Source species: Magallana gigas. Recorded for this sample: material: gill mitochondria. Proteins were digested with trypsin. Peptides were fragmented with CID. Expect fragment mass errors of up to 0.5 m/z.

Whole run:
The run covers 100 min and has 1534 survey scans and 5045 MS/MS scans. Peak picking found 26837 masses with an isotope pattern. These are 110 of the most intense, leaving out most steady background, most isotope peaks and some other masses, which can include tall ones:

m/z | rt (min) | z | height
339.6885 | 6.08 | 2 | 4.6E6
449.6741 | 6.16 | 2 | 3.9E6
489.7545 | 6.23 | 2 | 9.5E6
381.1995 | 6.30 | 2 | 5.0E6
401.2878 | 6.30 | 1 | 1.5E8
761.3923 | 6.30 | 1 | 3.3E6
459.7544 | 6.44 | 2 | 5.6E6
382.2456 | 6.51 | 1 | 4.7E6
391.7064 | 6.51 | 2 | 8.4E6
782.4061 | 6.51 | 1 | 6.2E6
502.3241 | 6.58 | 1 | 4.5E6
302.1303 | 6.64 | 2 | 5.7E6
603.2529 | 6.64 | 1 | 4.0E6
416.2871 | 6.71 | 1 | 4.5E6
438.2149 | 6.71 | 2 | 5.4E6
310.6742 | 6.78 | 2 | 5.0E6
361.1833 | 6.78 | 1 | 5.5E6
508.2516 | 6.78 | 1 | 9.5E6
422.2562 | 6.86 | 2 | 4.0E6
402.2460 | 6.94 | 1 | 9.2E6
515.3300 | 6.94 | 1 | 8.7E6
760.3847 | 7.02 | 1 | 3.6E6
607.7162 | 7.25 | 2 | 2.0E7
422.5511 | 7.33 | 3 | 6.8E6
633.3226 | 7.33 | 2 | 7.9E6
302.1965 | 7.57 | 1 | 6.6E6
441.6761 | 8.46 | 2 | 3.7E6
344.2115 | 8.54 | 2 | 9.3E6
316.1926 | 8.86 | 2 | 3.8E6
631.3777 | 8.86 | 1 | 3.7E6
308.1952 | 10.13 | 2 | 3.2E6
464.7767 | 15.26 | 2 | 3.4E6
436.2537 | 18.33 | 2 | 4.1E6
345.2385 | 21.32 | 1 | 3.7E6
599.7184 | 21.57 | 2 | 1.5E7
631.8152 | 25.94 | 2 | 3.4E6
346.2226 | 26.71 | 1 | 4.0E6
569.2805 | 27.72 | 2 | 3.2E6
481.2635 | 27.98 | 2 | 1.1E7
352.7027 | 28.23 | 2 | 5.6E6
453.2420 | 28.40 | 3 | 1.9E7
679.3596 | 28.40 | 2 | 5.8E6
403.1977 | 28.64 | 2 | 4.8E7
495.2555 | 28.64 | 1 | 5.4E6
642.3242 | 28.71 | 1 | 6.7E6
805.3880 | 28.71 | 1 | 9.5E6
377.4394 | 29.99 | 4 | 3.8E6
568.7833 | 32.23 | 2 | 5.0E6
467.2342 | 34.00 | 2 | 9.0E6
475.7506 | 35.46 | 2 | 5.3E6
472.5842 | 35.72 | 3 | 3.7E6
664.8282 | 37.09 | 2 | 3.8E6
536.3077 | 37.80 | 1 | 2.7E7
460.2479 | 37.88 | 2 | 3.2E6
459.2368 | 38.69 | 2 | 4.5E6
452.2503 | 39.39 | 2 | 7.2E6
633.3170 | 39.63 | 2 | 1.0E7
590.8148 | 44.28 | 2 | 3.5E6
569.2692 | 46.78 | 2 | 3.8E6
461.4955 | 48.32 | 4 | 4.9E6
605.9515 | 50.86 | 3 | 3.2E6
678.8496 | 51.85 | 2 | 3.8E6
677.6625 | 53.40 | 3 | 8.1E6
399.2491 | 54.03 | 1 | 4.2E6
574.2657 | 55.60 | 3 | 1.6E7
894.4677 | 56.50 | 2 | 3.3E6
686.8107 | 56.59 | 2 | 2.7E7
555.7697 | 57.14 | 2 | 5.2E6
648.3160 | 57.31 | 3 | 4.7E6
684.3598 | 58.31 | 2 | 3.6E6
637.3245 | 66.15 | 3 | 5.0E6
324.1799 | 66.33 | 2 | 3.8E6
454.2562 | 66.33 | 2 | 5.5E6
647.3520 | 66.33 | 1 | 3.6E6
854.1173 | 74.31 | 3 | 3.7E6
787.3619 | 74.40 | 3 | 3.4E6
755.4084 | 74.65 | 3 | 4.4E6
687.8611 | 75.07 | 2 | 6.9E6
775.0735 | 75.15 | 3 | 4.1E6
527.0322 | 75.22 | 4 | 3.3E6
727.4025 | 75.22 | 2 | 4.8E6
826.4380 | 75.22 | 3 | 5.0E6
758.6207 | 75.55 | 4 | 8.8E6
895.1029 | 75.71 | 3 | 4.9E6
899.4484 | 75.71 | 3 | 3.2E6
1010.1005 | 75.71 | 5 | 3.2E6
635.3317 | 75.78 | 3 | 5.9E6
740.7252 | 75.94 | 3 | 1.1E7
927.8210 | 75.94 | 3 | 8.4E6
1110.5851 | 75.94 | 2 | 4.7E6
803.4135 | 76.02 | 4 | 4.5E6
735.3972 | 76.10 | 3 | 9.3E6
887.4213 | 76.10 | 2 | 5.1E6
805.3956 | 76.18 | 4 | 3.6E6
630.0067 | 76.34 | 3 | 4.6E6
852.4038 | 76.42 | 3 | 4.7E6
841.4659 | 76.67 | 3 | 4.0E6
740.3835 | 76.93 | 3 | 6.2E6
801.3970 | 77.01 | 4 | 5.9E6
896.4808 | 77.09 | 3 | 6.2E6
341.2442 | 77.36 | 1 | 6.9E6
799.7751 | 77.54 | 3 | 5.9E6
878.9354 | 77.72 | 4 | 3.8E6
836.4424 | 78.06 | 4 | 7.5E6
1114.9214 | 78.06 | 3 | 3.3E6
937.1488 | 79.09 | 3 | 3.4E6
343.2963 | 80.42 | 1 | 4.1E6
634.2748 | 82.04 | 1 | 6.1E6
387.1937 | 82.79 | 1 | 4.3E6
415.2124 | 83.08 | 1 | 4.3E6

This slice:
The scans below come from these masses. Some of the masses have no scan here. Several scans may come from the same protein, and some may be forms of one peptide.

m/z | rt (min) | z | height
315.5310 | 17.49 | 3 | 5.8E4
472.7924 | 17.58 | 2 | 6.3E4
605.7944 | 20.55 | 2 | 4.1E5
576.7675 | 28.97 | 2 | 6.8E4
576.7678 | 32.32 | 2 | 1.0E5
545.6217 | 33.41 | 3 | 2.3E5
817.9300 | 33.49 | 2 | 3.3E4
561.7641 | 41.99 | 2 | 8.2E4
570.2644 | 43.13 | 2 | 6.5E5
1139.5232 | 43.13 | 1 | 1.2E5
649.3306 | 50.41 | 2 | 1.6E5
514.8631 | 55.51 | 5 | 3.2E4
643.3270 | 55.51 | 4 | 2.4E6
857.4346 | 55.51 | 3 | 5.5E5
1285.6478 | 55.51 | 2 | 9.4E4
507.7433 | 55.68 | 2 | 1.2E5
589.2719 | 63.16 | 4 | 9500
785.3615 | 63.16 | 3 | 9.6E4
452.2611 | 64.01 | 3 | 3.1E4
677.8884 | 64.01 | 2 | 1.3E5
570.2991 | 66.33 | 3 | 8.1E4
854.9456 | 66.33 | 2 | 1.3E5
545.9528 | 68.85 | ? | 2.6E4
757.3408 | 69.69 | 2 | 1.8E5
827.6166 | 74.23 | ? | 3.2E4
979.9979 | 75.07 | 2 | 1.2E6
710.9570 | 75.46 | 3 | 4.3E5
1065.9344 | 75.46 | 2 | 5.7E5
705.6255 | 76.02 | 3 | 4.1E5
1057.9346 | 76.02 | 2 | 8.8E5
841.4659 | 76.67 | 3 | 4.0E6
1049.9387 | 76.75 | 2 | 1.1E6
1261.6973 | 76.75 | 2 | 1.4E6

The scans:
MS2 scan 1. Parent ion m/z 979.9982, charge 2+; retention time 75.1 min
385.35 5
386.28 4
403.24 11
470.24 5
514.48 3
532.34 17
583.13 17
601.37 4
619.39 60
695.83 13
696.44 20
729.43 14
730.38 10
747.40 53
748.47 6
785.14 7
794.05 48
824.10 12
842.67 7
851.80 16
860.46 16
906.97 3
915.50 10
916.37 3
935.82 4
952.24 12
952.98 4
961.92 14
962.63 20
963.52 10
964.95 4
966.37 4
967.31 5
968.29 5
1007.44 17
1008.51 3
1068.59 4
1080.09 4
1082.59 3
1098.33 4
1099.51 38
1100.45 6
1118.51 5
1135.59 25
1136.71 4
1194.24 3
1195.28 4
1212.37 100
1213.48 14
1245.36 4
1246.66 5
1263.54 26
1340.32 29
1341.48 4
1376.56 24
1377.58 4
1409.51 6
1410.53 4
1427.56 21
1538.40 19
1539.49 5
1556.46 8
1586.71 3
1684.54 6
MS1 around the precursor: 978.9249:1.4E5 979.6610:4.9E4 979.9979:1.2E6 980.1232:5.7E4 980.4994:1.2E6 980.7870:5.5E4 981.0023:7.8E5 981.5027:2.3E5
Best candidate: (ac)-SQDPILQQFIQSEQQK [0.99]
Protein: Mitochondrial import inner membrane translocase subunit (CGI_10015711, K1S4T4, Magallana gigas)
Peak identities: {"y3": 403.24, "b4": 470.24, "y4": 532.34, "b5": 583.13, "y5-H2O": 601.37, "y5": 619.39, "b6": 696.44, "y6": 747.40, "y6 isotope": 748.47, "y13++": 794.05, "b7": 824.10, "y14++": 851.80, "y7": 860.46, "y15++": 915.50, "b8": 952.24, "y8": 1007.44, "y8 isotope": 1008.51, "b9-NH3": 1082.59, "b9": 1099.51, "b9 isotope": 1100.45, "y9-NH3": 1118.51, "y9": 1135.59, "y9 isotope": 1136.71, "b10": 1212.37, "b10 isotope": 1213.48, "y10-NH3": 1246.66, "y10": 1263.54, "y11": 1376.56, "y11 isotope": 1377.58, "b12-H2O": 1409.51, "b12": 1427.56, "b13": 1556.46, "y13": 1586.71}

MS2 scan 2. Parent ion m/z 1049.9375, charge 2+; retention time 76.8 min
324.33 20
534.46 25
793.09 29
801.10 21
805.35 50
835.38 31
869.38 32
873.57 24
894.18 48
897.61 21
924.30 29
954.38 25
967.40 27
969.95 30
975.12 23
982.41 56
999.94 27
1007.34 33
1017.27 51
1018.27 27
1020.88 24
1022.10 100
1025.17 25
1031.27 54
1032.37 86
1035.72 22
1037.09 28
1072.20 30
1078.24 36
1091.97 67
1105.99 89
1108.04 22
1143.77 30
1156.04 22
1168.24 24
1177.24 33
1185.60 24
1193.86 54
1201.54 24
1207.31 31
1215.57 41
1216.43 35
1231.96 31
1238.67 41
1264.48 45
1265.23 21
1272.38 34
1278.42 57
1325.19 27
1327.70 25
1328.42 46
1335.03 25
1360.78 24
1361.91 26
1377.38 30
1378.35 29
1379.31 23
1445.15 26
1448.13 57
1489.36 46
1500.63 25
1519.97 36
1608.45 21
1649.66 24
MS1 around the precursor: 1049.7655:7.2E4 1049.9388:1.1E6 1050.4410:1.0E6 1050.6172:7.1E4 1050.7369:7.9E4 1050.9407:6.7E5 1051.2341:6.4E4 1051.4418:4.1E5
Best candidate: EMGYEEPELWLENVDDM [0.90]
Protein: Cytochrome c oxidase subunit 5A, mitochondrial (CGI_10015197, K1PVD7, Magallana gigas)
Peak identities: {"y7": 835.38, "b9": 1078.24, "b10": 1264.48, "b11": 1377.38, "b11 isotope": 1378.35, "y12": 1489.36}

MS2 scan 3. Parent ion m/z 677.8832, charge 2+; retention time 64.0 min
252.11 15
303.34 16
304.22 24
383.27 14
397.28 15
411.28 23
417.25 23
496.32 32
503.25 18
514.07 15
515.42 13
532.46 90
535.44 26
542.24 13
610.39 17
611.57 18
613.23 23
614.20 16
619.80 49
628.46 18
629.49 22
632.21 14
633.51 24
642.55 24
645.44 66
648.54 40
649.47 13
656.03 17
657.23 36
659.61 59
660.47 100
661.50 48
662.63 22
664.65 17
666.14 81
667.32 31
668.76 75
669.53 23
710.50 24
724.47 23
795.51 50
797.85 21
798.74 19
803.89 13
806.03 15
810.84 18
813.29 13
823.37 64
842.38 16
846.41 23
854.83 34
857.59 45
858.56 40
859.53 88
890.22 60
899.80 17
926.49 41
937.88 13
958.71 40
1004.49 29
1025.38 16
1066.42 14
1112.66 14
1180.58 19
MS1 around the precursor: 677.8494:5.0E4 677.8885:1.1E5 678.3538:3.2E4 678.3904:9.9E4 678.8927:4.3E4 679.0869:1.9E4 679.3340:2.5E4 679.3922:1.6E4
Best candidate: LAVIVDVIDQNR [0.90]
Protein: Large ribosomal subunit protein eL14 (CGI_10012808, K1Q273, Magallana gigas)
Peak identities: {"b4": 397.28, "y3": 417.25, "b5": 496.32, "y4": 532.46, "b6": 611.57, "y5-NH3": 628.46, "y5": 645.44, "parent-H2O++": 668.76, "b7": 710.50, "y7": 859.53, "y8": 958.71, "b11": 1180.58}

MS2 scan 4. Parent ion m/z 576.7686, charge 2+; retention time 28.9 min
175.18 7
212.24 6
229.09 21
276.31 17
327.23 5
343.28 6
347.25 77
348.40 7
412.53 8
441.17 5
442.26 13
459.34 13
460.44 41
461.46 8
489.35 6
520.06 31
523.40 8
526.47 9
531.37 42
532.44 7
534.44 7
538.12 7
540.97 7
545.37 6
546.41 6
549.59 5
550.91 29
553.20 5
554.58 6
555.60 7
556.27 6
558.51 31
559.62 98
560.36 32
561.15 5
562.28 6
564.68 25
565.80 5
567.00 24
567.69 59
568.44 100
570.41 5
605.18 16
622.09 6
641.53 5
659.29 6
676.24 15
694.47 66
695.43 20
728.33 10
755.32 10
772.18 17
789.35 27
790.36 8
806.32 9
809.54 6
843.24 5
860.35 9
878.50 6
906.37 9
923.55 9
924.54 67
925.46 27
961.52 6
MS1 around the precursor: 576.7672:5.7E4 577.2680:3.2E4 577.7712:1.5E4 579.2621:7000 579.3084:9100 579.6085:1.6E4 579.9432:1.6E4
Best candidate: NNN(deam)DYALATR [0.95]
Protein: Cytochrome c oxidase subunit 5A, mitochondrial (CGI_10015197, K1PVD7, Magallana gigas)
Peak identities: {"y1": 175.18, "b2-NH3": 212.24, "b2": 229.09, "y2": 276.31, "b3-NH3": 327.23, "y3": 347.25, "b4-H2O": 441.17, "b4-NH3 or y4-H2O": 442.26, "b4": 459.34, "y4": 460.44, "y4 isotope": 461.46, "y9++": 520.06, "y5": 531.37, "y5 isotope": 532.44, "parent-H2O++": 567.69, "b5-NH3": 605.18, "b6-NH3": 676.24, "y6": 694.47, "y6 isotope": 695.43, "b7-NH3": 789.35, "b7-NH3 isotope": 790.36, "b7": 806.32, "y7": 809.54, "b8-NH3": 860.35, "y8": 924.54, "y8 isotope": 925.46, "b9-NH3": 961.52}

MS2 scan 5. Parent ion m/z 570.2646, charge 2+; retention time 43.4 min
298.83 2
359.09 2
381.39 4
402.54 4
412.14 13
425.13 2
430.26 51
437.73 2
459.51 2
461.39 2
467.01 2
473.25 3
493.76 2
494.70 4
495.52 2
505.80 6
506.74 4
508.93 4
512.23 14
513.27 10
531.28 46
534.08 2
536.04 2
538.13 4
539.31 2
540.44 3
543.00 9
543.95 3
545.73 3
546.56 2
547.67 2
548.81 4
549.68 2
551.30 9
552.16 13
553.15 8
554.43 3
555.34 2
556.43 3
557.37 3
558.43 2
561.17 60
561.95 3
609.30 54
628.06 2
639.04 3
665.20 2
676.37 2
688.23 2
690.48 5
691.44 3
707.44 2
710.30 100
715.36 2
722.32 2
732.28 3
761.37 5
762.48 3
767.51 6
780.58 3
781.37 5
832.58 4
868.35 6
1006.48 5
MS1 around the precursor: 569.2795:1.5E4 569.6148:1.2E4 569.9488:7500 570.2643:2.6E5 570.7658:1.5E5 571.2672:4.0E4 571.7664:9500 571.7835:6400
Best candidate: SALSATPSSGFD [0.99]
Protein: Mitochondrial import inner membrane translocase subunit (CGI_10015711, K1S4T4, Magallana gigas)
Peak identities: {"b5-H2O": 412.14, "y4": 425.13, "b5": 430.26, "y5": 512.23, "b6": 531.28, "parent-H2O++": 561.17, "y6": 609.30, "y7": 710.30, "b8": 715.36, "y8": 781.37, "y9": 868.35, "b11": 1006.48}

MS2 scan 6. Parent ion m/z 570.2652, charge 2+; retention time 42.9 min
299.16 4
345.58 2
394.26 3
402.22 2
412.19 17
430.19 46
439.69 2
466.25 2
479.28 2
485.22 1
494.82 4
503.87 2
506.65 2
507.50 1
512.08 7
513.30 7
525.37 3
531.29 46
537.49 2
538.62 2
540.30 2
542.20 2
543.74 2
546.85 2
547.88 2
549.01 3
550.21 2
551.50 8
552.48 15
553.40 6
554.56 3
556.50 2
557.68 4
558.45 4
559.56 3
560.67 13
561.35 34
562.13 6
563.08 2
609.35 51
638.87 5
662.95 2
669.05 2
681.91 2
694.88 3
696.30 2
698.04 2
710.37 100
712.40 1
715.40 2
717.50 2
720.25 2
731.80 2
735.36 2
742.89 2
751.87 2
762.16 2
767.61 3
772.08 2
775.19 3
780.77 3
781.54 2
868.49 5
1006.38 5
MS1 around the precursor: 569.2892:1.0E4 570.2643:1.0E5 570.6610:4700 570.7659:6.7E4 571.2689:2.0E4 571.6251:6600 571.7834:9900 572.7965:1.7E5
Same precursor as scan 5 and at about the same time. The peaks in common include that scan's b5, b6, b8, b11, y5, y6, y7 and y9.
Best candidate: SALSATPSSGFD [0.99]
Protein: Mitochondrial import inner membrane translocase subunit (CGI_10015711, K1S4T4, Magallana gigas)
Peak identities: {"a5": 402.22, "b5-H2O": 412.19, "b5": 430.19, "y5": 512.08, "b6": 531.29, "parent-H2O++": 561.35, "y6": 609.35, "y7": 710.37, "b8": 715.40, "y9": 868.49, "b11": 1006.38}

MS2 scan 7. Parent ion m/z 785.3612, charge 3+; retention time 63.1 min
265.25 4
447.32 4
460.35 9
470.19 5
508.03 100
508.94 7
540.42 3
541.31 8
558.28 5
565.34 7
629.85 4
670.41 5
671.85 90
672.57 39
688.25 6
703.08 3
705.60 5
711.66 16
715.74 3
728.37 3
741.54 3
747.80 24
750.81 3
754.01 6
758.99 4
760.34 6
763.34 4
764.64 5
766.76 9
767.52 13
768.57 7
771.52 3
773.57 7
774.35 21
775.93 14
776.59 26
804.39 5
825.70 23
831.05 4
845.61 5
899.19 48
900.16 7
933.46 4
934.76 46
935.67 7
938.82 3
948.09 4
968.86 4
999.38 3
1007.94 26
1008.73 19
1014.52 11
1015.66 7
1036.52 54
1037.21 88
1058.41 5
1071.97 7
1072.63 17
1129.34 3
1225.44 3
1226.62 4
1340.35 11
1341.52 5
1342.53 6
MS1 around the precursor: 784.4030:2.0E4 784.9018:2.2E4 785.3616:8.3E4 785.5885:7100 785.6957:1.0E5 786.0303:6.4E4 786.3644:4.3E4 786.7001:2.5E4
Best candidate: NPAGFAFVEYEDPRDADDAVR [0.99]
Protein: Splicing factor, arginine/serine-rich 7 (A0A8W8NH61, Magallana gigas)
Peak identities: {"y4": 460.35, "b5-NH3": 470.19, "y9++": 508.03, "b6-NH3": 541.31, "y10++": 565.34, "y11++": 629.85, "y17+++": 672.57, "b7-NH3": 688.25, "y12++": 711.66, "y20+++": 747.80, "y13-H2O++": 766.76, "y13++": 775.93, "b8": 804.39, "y14++": 825.70, "y15++": 899.19, "b9": 933.46, "y16++": 934.76, "b17++": 948.09, "y17++": 1007.94, "y9": 1014.52, "y9 isotope": 1015.66, "y18++": 1036.52, "y19++": 1071.97, "b11": 1225.44, "b12": 1340.35, "b12 isotope": 1341.52}

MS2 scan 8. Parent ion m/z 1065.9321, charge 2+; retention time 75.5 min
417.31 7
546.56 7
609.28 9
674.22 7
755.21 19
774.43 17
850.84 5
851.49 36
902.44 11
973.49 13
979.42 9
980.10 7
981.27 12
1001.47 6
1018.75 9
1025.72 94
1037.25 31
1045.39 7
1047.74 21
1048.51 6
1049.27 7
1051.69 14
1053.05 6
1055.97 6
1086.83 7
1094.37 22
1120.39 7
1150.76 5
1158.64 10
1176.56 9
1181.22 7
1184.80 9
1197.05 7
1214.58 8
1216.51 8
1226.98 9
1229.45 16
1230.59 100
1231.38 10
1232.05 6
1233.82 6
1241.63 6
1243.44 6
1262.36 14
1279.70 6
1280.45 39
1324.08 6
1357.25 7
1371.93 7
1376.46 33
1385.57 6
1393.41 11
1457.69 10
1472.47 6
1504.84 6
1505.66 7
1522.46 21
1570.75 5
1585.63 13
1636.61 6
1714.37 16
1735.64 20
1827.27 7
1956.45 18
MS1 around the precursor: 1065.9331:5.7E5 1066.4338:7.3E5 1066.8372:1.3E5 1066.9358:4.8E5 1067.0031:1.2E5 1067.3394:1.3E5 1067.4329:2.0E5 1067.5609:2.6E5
Best candidate: EM(ox)GYEEPELWLENVDDM(ox) [0.99]
Protein: Cytochrome c oxidase subunit 5A, mitochondrial (CGI_10015197, K1PVD7, Magallana gigas)
Peak identities: {"y5": 609.28, "b6": 755.21, "y7": 851.49, "b8": 981.27, "y8": 1037.25, "b9": 1094.37, "b10-H2O or y10-NH3": 1262.36, "b10": 1280.45, "y11": 1376.46, "b11": 1393.41, "y12": 1505.66, "b12": 1522.46, "b13": 1636.61, "b14": 1735.64}

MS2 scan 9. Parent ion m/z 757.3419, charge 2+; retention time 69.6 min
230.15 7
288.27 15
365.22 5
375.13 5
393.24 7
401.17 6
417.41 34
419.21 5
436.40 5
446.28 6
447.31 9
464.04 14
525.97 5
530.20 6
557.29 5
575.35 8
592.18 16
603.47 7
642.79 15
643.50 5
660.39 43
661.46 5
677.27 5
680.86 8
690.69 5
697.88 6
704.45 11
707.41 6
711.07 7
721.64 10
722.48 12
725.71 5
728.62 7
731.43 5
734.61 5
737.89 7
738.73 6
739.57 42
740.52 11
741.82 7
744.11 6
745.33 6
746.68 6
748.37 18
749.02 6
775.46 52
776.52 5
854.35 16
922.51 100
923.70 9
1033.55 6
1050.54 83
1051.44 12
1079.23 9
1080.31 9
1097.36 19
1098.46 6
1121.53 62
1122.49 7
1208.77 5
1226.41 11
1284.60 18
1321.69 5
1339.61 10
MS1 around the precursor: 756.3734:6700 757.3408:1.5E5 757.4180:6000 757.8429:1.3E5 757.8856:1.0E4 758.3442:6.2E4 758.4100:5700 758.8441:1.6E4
Best candidate: NN(deam)YAQFDGWELR [0.50]; N(deam)NYAQFDGWELR [0.45]
The fragments leave the site open.
Protein: Cytochrome c oxidase subunit 5A, mitochondrial (CGI_10015197, K1PVD7, Magallana gigas)
Peak identities (best match): {"b2": 230.15, "y2": 288.27, "a3": 365.22, "b3-H2O": 375.13, "b3": 393.24, "y3": 417.41, "b4-H2O": 446.28, "b4-NH3": 447.31, "b4": 464.04, "y8++": 525.97, "b5-NH3": 575.35, "b5": 592.18, "y4": 603.47, "y10++": 642.79, "y5": 660.39, "y5 isotope": 661.46, "parent-H2O++": 748.37, "y6": 775.46, "y6 isotope": 776.52, "b7": 854.35, "y7": 922.51, "y7 isotope": 923.70, "y8-NH3": 1033.55, "y8": 1050.54, "y8 isotope": 1051.44, "b9": 1097.36, "b9 isotope": 1098.46, "y9": 1121.53, "y9 isotope": 1122.49, "b10": 1226.41, "y10": 1284.60, "b11-H2O": 1321.69, "b11": 1339.61}

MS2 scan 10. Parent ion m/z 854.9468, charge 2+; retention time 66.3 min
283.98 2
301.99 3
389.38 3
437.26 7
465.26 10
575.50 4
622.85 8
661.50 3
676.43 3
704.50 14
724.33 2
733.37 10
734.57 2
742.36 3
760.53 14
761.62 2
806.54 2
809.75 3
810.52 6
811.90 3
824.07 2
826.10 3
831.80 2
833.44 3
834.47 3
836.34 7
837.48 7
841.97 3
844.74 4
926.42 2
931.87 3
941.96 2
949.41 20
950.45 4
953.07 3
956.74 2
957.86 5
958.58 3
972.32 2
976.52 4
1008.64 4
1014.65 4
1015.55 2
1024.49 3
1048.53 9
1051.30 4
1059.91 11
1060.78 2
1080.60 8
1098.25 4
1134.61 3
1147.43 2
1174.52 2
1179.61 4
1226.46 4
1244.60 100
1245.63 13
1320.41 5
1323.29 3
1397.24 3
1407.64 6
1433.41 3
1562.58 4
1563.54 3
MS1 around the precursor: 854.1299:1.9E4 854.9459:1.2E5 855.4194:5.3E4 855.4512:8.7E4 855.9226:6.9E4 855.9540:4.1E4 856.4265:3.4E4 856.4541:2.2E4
Best candidate: TSLYPVVSEGTWLEK [0.99]
Protein: Cytochrome c oxidase subunit 5A, mitochondrial (CGI_10015197, K1PVD7, Magallana gigas)
Peak identities: {"b3-H2O": 283.98, "b3": 301.99, "y3": 389.38, "a4": 437.26, "b4": 465.26, "y11++": 622.85, "b6": 661.50, "y5": 676.43, "y12++": 704.50, "y6": 733.37, "b7-H2O": 742.36, "b7": 760.53, "b7 isotope": 761.62, "y8": 949.41, "y8 isotope": 950.45, "b9-H2O": 958.58, "b9": 976.52, "y9": 1048.53, "b11": 1134.61, "y10": 1147.43, "y11": 1244.60, "y11 isotope": 1245.63, "y12": 1407.64, "b14": 1562.58, "b14 isotope": 1563.54}

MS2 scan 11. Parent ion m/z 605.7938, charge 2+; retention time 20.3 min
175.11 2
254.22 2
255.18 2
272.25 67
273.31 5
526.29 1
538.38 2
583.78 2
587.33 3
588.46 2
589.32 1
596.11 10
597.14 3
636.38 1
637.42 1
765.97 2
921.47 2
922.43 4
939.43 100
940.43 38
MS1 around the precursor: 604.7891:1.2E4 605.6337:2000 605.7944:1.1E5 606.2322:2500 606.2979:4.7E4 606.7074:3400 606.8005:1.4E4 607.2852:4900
Best candidate: (ac)-STLTNHQDPR [0.90]
Protein: UPF0139 membrane protein C19orf56-like protein (CGI_10010184, K1QS97, Magallana gigas)
Peak identities: {"y1": 175.11, "y2-H2O": 254.22, "y2": 272.25, "b8-H2O": 921.47, "b8-NH3": 922.43, "b8": 939.43, "b8 isotope": 940.43}

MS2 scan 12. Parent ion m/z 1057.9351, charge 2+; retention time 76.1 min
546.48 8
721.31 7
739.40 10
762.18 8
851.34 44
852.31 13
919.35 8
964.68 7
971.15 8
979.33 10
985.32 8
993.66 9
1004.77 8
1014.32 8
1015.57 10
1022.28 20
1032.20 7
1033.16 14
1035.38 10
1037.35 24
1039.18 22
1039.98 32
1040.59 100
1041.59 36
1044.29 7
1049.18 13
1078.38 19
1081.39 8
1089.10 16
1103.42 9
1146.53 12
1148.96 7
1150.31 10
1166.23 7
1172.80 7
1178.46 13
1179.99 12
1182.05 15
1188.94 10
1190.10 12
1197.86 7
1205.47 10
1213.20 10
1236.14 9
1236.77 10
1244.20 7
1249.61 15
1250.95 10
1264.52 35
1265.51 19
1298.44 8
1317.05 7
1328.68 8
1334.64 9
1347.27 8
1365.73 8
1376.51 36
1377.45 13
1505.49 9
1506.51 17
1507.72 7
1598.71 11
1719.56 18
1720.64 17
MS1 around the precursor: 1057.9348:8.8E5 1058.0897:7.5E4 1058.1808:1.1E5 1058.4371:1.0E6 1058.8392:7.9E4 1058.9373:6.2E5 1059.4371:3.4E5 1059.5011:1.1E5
Compared with scan 8, the neutral mass is about 15.99 Da lighter. Recurring here: scan 8's y7, y8, y11 and y12. Shifted by that mass: scan 8's b6 to 739.40, b9 to 1078.38, b10 to 1264.52, b12 to 1506.51, b14 to 1719.56.
Best candidate: EMGYEEPELWLENVDDM(ox) [0.99]
Protein: Cytochrome c oxidase subunit 5A, mitochondrial (CGI_10015197, K1PVD7, Magallana gigas)
Peak identities: {"b6": 739.40, "y7": 851.34, "y7 isotope": 852.31, "y8": 1037.35, "parent-H2O++": 1049.18, "b9": 1078.38, "y9": 1150.31, "b10": 1264.52, "b10 isotope": 1265.51, "y11": 1376.51, "y12": 1505.49, "b12": 1506.51, "b14": 1719.56, "b14 isotope": 1720.64}

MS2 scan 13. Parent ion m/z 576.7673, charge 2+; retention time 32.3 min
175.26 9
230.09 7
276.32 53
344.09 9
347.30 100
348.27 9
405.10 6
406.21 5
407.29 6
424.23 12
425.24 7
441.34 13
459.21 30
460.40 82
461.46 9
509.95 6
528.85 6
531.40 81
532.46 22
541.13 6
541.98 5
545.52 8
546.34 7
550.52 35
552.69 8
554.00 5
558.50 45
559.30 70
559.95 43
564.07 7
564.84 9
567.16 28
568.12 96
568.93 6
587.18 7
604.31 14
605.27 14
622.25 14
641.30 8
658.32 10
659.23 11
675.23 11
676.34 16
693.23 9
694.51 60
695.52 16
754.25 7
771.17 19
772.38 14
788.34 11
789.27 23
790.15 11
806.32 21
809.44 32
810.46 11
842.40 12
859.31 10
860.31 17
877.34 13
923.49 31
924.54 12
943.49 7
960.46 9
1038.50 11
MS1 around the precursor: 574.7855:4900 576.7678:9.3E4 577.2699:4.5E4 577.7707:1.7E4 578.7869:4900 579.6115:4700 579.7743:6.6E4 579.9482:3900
Same precursor as scan 4, but 3 min later. A modification may sit on another residue here, which would move the fragments between the two sites. Shared peaks include that scan's b7, y1, y2, y3, y4, y5, y6 and y7.
Best candidate: N(deam)NNDYALATR [0.55]; NN(deam)NDYALATR [0.40]
The fragments leave the site open.
Protein: Cytochrome c oxidase subunit 5A, mitochondrial (CGI_10015197, K1PVD7, Magallana gigas)
Peak identities (best match): {"y1": 175.26, "b2": 230.09, "y2": 276.32, "b3": 344.09, "y3": 347.30, "b4-H2O": 441.34, "b4": 459.21, "y4": 460.40, "y4 isotope": 461.46, "y5": 531.40, "y5 isotope": 532.46, "parent-H2O++": 568.12, "b5-H2O": 604.31, "b5-NH3": 605.27, "b5": 622.25, "b6-H2O": 675.23, "b6-NH3 or y6-H2O": 676.34, "b6": 693.23, "y6": 694.51, "y6 isotope": 695.52, "b7-H2O": 788.34, "b7-NH3": 789.27, "b7-NH3 isotope": 790.15, "b7": 806.32, "y7": 809.44, "y7 isotope": 810.46, "b8-NH3": 860.31, "b8": 877.34, "y8": 923.49, "y8 isotope": 924.54, "b9-H2O": 960.46}

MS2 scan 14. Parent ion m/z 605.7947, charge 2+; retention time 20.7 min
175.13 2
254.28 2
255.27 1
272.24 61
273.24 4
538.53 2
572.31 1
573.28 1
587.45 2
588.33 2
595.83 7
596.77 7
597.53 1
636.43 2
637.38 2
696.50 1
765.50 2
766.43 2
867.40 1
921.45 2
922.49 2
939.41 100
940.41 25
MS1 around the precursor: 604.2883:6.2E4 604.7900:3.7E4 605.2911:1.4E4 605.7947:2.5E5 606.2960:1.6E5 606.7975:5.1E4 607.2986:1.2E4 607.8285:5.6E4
Same precursor as scan 11 and at about the same time. Shared peaks include scan 11's b8, y1 and y2.
Best candidate: (ac)-STLTNHQDPR [0.99]
Protein: UPF0139 membrane protein C19orf56-like protein (CGI_10010184, K1QS97, Magallana gigas)
Peak identities: {"y1": 175.13, "y2-H2O": 254.28, "y2": 272.24, "y6": 766.43, "b8-H2O": 921.45, "b8-NH3": 922.49, "b8": 939.41, "b8 isotope": 940.41}

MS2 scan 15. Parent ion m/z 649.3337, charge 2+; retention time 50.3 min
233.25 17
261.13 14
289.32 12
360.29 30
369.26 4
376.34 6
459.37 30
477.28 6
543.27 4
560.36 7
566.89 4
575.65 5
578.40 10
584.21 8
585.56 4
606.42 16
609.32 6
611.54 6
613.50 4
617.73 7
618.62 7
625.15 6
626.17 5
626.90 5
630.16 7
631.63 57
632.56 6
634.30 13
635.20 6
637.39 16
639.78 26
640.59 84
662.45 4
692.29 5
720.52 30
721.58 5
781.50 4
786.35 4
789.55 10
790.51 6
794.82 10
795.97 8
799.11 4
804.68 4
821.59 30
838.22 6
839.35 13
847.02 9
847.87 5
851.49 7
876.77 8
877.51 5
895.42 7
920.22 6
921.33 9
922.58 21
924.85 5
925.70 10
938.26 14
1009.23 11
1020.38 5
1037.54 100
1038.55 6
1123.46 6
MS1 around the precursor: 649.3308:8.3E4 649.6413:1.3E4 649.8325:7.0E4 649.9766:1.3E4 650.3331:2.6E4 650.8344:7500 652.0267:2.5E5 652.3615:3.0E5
Best candidate: FIDTTNFVANR [0.99]
Protein: Mitochondrial import inner membrane translocase subunit (CGI_10015711, K1S4T4, Magallana gigas)
Peak identities: {"a2": 233.25, "b2": 261.13, "y2": 289.32, "y3": 360.29, "b3": 376.34, "y4": 459.37, "b4": 477.28, "b5-H2O": 560.36, "b5": 578.40, "y5": 606.42, "parent-H2O++": 640.59, "b6": 692.29, "y6": 720.52, "y6 isotope": 721.58, "y7": 821.59, "b7": 839.35, "y8": 922.58, "y9": 1037.54, "y9 isotope": 1038.55, "b10": 1123.46}

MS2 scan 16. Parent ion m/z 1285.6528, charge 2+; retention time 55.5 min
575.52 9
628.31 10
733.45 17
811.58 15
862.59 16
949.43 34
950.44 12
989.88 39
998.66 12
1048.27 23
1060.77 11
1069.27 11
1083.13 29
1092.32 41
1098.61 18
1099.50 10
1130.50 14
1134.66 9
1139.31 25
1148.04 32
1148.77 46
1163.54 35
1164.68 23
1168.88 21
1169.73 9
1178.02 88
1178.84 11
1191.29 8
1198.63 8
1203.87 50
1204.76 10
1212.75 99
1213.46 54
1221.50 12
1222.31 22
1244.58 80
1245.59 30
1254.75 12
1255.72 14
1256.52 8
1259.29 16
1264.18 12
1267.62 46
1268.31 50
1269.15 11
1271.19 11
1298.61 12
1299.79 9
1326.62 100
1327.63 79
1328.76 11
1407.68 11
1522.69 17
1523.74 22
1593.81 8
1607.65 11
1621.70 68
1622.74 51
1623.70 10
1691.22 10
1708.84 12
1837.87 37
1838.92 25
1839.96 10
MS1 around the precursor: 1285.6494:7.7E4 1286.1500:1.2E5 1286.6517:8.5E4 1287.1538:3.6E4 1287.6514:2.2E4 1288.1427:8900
Against scan 10, this peptide measures about 861.41 Da heavier. Recurring here: scan 10's y6, y8, y11 and y12. Shifted by that mass: scan 10's b3 to 1163.54 (b11 here), b4 to 1326.62 (b12 here), b6 to 1522.69 (b14 here), b7 to 1621.70 (b15 here), b9 to 1837.87 (b17 here).
Best candidate: SETGPRPHTSLYPVVSEGTWLEK [0.99]
Protein: Cytochrome c oxidase subunit 5A, mitochondrial (CGI_10015197, K1PVD7, Magallana gigas)
Peak identities: {"b6": 628.31, "y6": 733.45, "b15++": 811.58, "y8": 949.43, "y8 isotope": 950.44, "b19++": 998.66, "y19++": 1098.61, "y10-NH3": 1130.50, "b21++": 1148.04, "b11": 1163.54, "b11 isotope": 1164.68, "y21++": 1178.02, "b22++": 1212.75, "y11": 1244.58, "y11 isotope": 1245.59, "a12": 1298.61, "b12": 1326.62, "b12 isotope": 1327.63, "y12": 1407.68, "b14": 1522.69, "a15": 1593.81, "y14": 1607.65, "b15": 1621.70, "b15 isotope": 1622.74, "y15 or b16": 1708.84, "b17": 1837.87, "b17 isotope": 1838.92}

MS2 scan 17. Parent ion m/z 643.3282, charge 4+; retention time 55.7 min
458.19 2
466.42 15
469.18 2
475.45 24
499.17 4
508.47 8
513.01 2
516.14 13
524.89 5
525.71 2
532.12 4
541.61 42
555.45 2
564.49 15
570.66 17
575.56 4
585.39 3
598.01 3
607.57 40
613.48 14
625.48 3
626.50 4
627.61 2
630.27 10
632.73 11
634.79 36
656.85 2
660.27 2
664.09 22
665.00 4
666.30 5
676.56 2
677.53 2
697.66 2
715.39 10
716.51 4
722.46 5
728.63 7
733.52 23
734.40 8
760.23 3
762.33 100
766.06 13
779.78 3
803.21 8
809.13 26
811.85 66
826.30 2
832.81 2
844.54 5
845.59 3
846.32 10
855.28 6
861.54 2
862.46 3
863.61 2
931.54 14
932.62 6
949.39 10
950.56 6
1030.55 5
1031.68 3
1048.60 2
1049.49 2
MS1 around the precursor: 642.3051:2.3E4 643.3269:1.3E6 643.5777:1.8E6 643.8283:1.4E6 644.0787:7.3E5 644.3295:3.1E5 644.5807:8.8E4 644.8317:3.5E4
The same neutral mass as scan 16, in a different charge state and at about the same time. Shared peaks include that scan's b15++, y6 and y8.
Best candidate: SETGPRPHTSLYPVVSEGTWLEK [0.99]
Protein: Cytochrome c oxidase subunit 5A, mitochondrial (CGI_10015197, K1PVD7, Magallana gigas)
Peak identities: {"y8++ or b13+++": 475.45, "b14+++": 508.47, "b15+++": 541.61, "b16+++": 570.66, "b17+++": 613.48, "b12++": 664.09, "y6-H2O": 715.39, "y6-H2O isotope": 716.51, "y6": 733.52, "y6 isotope": 734.40, "b14++": 762.33, "b21+++": 766.06, "b22+++": 809.13, "b15++": 811.85, "y8-H2O": 931.54, "y8-H2O isotope": 932.62, "y8": 949.39, "y8 isotope": 950.56, "y9-H2O": 1030.55, "y9-H2O isotope": 1031.68}

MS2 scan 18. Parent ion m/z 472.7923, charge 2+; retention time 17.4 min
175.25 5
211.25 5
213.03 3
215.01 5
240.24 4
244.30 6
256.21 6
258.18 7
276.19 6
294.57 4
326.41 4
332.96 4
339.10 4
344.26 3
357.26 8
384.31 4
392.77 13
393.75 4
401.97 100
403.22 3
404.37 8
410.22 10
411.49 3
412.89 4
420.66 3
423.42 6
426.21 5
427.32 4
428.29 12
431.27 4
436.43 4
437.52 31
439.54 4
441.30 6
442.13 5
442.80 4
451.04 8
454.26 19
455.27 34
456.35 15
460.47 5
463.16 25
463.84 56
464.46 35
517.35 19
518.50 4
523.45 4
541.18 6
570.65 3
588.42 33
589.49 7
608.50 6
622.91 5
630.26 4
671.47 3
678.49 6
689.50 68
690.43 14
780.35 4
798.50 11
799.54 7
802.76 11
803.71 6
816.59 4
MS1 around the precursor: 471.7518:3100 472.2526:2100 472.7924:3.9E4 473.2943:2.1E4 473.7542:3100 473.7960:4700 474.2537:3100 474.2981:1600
Best candidate: AALTALKEK [0.99]
Protein: H15 domain-containing protein (A0A8W8I4V3, Magallana gigas)
Peak identities: {"b3": 256.21, "y2-H2O": 258.18, "y2": 276.19, "b4": 357.26, "y7-H2O++": 392.77, "y7++": 401.97, "y3": 404.37, "b5-H2O": 410.22, "b5": 428.29, "y8++": 437.52, "parent-H2O++": 463.84, "y4": 517.35, "y4 isotope": 518.50, "b6-H2O": 523.45, "y5": 588.42, "y5 isotope": 589.49, "y6-H2O": 671.47, "y6": 689.50, "y6 isotope": 690.43, "b8": 798.50, "b8 isotope": 799.54}

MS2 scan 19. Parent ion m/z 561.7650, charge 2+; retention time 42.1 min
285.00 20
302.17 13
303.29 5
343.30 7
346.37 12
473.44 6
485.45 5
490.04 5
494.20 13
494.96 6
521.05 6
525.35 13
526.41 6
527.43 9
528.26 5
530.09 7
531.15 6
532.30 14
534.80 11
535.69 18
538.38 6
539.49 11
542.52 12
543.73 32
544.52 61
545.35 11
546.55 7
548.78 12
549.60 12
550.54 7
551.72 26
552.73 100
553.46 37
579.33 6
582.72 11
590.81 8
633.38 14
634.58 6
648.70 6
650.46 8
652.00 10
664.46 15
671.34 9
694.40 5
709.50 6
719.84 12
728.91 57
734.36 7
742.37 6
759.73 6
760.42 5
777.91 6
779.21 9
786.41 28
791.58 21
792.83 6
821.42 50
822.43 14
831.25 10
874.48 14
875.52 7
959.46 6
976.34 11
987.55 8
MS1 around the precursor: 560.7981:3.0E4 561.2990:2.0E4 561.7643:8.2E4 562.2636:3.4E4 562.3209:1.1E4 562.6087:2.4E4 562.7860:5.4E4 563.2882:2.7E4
Best candidate: WDSTTWAQK [0.99]
Protein: Large ribosomal subunit protein eL14 (CGI_10012808, K1Q273, Magallana gigas)
Peak identities: {"b2": 302.17, "y3": 346.37, "y4": 532.30, "parent-H2O++": 552.73, "y5": 633.38, "y6": 734.36, "y7": 821.42, "y7 isotope": 822.43, "b8-NH3": 959.46, "b8": 976.34}

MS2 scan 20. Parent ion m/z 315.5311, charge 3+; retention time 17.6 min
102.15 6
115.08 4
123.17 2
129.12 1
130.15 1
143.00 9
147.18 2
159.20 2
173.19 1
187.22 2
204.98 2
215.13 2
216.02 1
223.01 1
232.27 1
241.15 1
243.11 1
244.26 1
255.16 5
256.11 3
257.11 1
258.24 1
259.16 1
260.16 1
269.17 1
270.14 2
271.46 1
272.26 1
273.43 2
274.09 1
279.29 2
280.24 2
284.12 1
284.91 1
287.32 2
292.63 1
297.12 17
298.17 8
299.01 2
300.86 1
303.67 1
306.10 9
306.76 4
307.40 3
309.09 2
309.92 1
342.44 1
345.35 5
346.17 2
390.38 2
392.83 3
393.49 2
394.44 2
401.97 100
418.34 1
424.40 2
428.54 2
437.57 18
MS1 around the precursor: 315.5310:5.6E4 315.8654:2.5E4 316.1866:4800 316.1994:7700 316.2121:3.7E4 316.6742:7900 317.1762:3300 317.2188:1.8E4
Best candidate: AALTALKEK [0.95]
Protein: H15 domain-containing protein (A0A8W8I4V3, Magallana gigas)
Peak identities: {"a2": 115.08, "b2": 143.00, "y1": 147.18, "y6++": 345.35, "y7++": 401.97, "y8++": 437.57}

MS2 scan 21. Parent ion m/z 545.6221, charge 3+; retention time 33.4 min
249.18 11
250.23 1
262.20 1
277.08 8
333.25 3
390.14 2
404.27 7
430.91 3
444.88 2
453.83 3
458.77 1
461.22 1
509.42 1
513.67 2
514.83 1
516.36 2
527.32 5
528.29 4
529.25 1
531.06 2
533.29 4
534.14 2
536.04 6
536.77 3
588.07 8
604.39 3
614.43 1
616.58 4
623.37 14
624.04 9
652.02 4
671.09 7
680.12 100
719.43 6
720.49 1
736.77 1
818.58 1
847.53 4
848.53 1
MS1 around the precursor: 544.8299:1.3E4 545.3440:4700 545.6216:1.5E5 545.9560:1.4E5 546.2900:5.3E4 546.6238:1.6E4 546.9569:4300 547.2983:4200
Best candidate: YIIANNKVDAEAASR [0.99]
Protein: H15 domain-containing protein (A0A8W8I4V3, Magallana gigas)
Peak identities: {"a2": 249.18, "b2": 277.08, "y3": 333.25, "y4": 404.27, "y5": 533.29, "y5 isotope": 534.14, "y11++": 588.07, "y6": 604.39, "b11++": 616.58, "y12++": 623.37, "b12++": 652.02, "y13++": 680.12, "y7": 719.43, "y7 isotope": 720.49}

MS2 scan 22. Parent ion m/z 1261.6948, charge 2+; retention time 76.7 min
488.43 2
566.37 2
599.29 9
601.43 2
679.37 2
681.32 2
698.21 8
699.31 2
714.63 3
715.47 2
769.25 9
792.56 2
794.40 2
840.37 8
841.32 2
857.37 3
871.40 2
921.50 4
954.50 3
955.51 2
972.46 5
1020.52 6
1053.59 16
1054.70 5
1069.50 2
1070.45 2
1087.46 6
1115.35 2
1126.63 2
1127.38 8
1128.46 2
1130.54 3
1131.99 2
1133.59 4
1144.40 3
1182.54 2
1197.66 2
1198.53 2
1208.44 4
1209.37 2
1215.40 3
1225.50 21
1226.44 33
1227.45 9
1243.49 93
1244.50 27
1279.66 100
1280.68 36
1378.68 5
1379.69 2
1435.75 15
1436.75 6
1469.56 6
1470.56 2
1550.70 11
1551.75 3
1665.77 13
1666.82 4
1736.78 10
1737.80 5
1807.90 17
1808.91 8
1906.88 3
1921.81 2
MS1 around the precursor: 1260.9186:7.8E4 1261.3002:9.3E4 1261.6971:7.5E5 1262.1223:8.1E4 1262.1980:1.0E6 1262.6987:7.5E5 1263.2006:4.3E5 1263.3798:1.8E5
Best candidate: QLINFVAADDGVPEPEIIIEVLK [0.99]
Protein: Cytochrome c oxidase subunit 5A, mitochondrial (CGI_10015197, K1PVD7, Magallana gigas)
Peak identities: {"b5-NH3": 599.29, "y5": 601.43, "b6-NH3": 698.21, "b6-NH3 isotope": 699.31, "b7-NH3": 769.25, "b8-NH3": 840.37, "b8-NH3 isotope": 841.32, "b8": 857.37, "b9-H2O": 954.50, "b9": 972.46, "y9": 1053.59, "y9 isotope": 1054.70, "b10-H2O": 1069.50, "b10": 1087.46, "b11-NH3": 1127.38, "b11-NH3 isotope": 1128.46, "b11": 1144.40, "y10": 1182.54, "b12-H2O": 1225.50, "b12-NH3": 1226.44, "b12-NH3 isotope": 1227.45, "b12": 1243.49, "b12 isotope": 1244.50, "y11": 1279.66, "y11 isotope": 1280.68, "y12": 1378.68, "y12 isotope": 1379.69, "y13": 1435.75, "y13 isotope": 1436.75, "b14": 1469.56, "b14 isotope": 1470.56, "y14": 1550.70, "y14 isotope": 1551.75, "y15": 1665.77, "y15 isotope": 1666.82, "y16": 1736.78, "y16 isotope": 1737.80, "y17": 1807.90, "y18": 1906.88, "b18": 1921.81}

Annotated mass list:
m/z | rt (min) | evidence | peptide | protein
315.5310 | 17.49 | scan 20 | AALTALKEK | H15 domain-containing protein (A0A8W8I4V3)
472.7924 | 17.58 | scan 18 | AALTALKEK | H15 domain-containing protein (A0A8W8I4V3)
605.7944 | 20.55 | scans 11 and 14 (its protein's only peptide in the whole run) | (ac)-STLTNHQDPR | UPF0139 membrane protein C19orf56-like protein (K1QS97) (rests on one peptide)
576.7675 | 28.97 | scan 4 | NNN(deam)DYALATR | Cytochrome c oxidase subunit 5A, mitochondrial (K1PVD7)
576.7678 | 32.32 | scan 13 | N(deam)NNDYALATR (site uncertain) | Cytochrome c oxidase subunit 5A, mitochondrial (K1PVD7)
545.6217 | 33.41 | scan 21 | YIIANNKVDAEAASR | H15 domain-containing protein (A0A8W8I4V3)
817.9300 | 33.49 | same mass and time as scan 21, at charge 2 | YIIANNKVDAEAASR | H15 domain-containing protein (A0A8W8I4V3)
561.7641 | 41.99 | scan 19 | WDSTTWAQK | Large ribosomal subunit protein eL14 (K1Q273)
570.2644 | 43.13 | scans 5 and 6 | SALSATPSSGFD | Mitochondrial import inner membrane translocase subunit (K1S4T4)
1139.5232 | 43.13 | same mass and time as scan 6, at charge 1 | SALSATPSSGFD | Mitochondrial import inner membrane translocase subunit (K1S4T4)
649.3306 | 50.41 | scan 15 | FIDTTNFVANR | Mitochondrial import inner membrane translocase subunit (K1S4T4)
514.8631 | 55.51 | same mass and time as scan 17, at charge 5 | SETGPRPHTSLYPVVSEGTWLEK | Cytochrome c oxidase subunit 5A, mitochondrial (K1PVD7)
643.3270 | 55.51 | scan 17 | SETGPRPHTSLYPVVSEGTWLEK | Cytochrome c oxidase subunit 5A, mitochondrial (K1PVD7)
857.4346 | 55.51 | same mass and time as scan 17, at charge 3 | SETGPRPHTSLYPVVSEGTWLEK | Cytochrome c oxidase subunit 5A, mitochondrial (K1PVD7)
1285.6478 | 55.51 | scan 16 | SETGPRPHTSLYPVVSEGTWLEK | Cytochrome c oxidase subunit 5A, mitochondrial (K1PVD7)
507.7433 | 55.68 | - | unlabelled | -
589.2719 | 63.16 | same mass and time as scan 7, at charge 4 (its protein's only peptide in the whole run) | NPAGFAFVEYEDPRDADDAVR | Splicing factor, arginine/serine-rich 7 (A0A8W8NH61) (rests on one peptide)
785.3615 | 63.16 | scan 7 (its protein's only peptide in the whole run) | NPAGFAFVEYEDPRDADDAVR | Splicing factor, arginine/serine-rich 7 (A0A8W8NH61) (rests on one peptide)
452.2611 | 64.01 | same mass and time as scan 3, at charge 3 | LAVIVDVIDQNR | Large ribosomal subunit protein eL14 (K1Q273)
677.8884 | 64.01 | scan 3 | LAVIVDVIDQNR | Large ribosomal subunit protein eL14 (K1Q273)
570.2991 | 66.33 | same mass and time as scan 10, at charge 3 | TSLYPVVSEGTWLEK | Cytochrome c oxidase subunit 5A, mitochondrial (K1PVD7)
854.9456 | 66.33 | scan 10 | TSLYPVVSEGTWLEK | Cytochrome c oxidase subunit 5A, mitochondrial (K1PVD7)
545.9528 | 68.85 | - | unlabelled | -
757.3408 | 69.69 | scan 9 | NN(deam)YAQFDGWELR (site uncertain) | Cytochrome c oxidase subunit 5A, mitochondrial (K1PVD7)
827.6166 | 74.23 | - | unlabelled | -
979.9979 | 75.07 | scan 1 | (ac)-SQDPILQQFIQSEQQK | Mitochondrial import inner membrane translocase subunit (K1S4T4)
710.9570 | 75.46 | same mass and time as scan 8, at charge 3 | EM(ox)GYEEPELWLENVDDM(ox) | Cytochrome c oxidase subunit 5A, mitochondrial (K1PVD7)
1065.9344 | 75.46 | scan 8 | EM(ox)GYEEPELWLENVDDM(ox) | Cytochrome c oxidase subunit 5A, mitochondrial (K1PVD7)
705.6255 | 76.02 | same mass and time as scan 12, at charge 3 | EMGYEEPELWLENVDDM(ox) | Cytochrome c oxidase subunit 5A, mitochondrial (K1PVD7)
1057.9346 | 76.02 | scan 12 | EMGYEEPELWLENVDDM(ox) | Cytochrome c oxidase subunit 5A, mitochondrial (K1PVD7)
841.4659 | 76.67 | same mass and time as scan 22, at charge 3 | QLINFVAADDGVPEPEIIIEVLK | Cytochrome c oxidase subunit 5A, mitochondrial (K1PVD7)
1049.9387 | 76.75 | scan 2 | EMGYEEPELWLENVDDM | Cytochrome c oxidase subunit 5A, mitochondrial (K1PVD7)
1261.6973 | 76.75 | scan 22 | QLINFVAADDGVPEPEIIIEVLK | Cytochrome c oxidase subunit 5A, mitochondrial (K1PVD7)

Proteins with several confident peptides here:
- Scans 1, 5, 6 and 15: 3 peptides of Mitochondrial import inner membrane translocase subunit (CGI_10015711, K1S4T4, Magallana gigas). These scans cover residues 2-17, 58-68 and 72-83 of its 83 residues.
- Scans 2, 4, 8, 9, 10, 12, 13, 16, 17 and 22: 6 peptides of Cytochrome c oxidase subunit 5A, mitochondrial (CGI_10015197, K1PVD7, Magallana gigas). These scans cover residues 37-94, 98-107 and 145-161 of its 161 residues.
- Scans 3 and 19: 2 peptides of Large ribosomal subunit protein eL14 (CGI_10012808, K1Q273, Magallana gigas). These scans cover residues 31-42 and 93-101 of its 156 residues.
- Scans 18, 20 and 21: 2 peptides of H15 domain-containing protein (A0A8W8I4V3, Magallana gigas). These scans cover residues 35-43 and 54-68 of its 190 residues.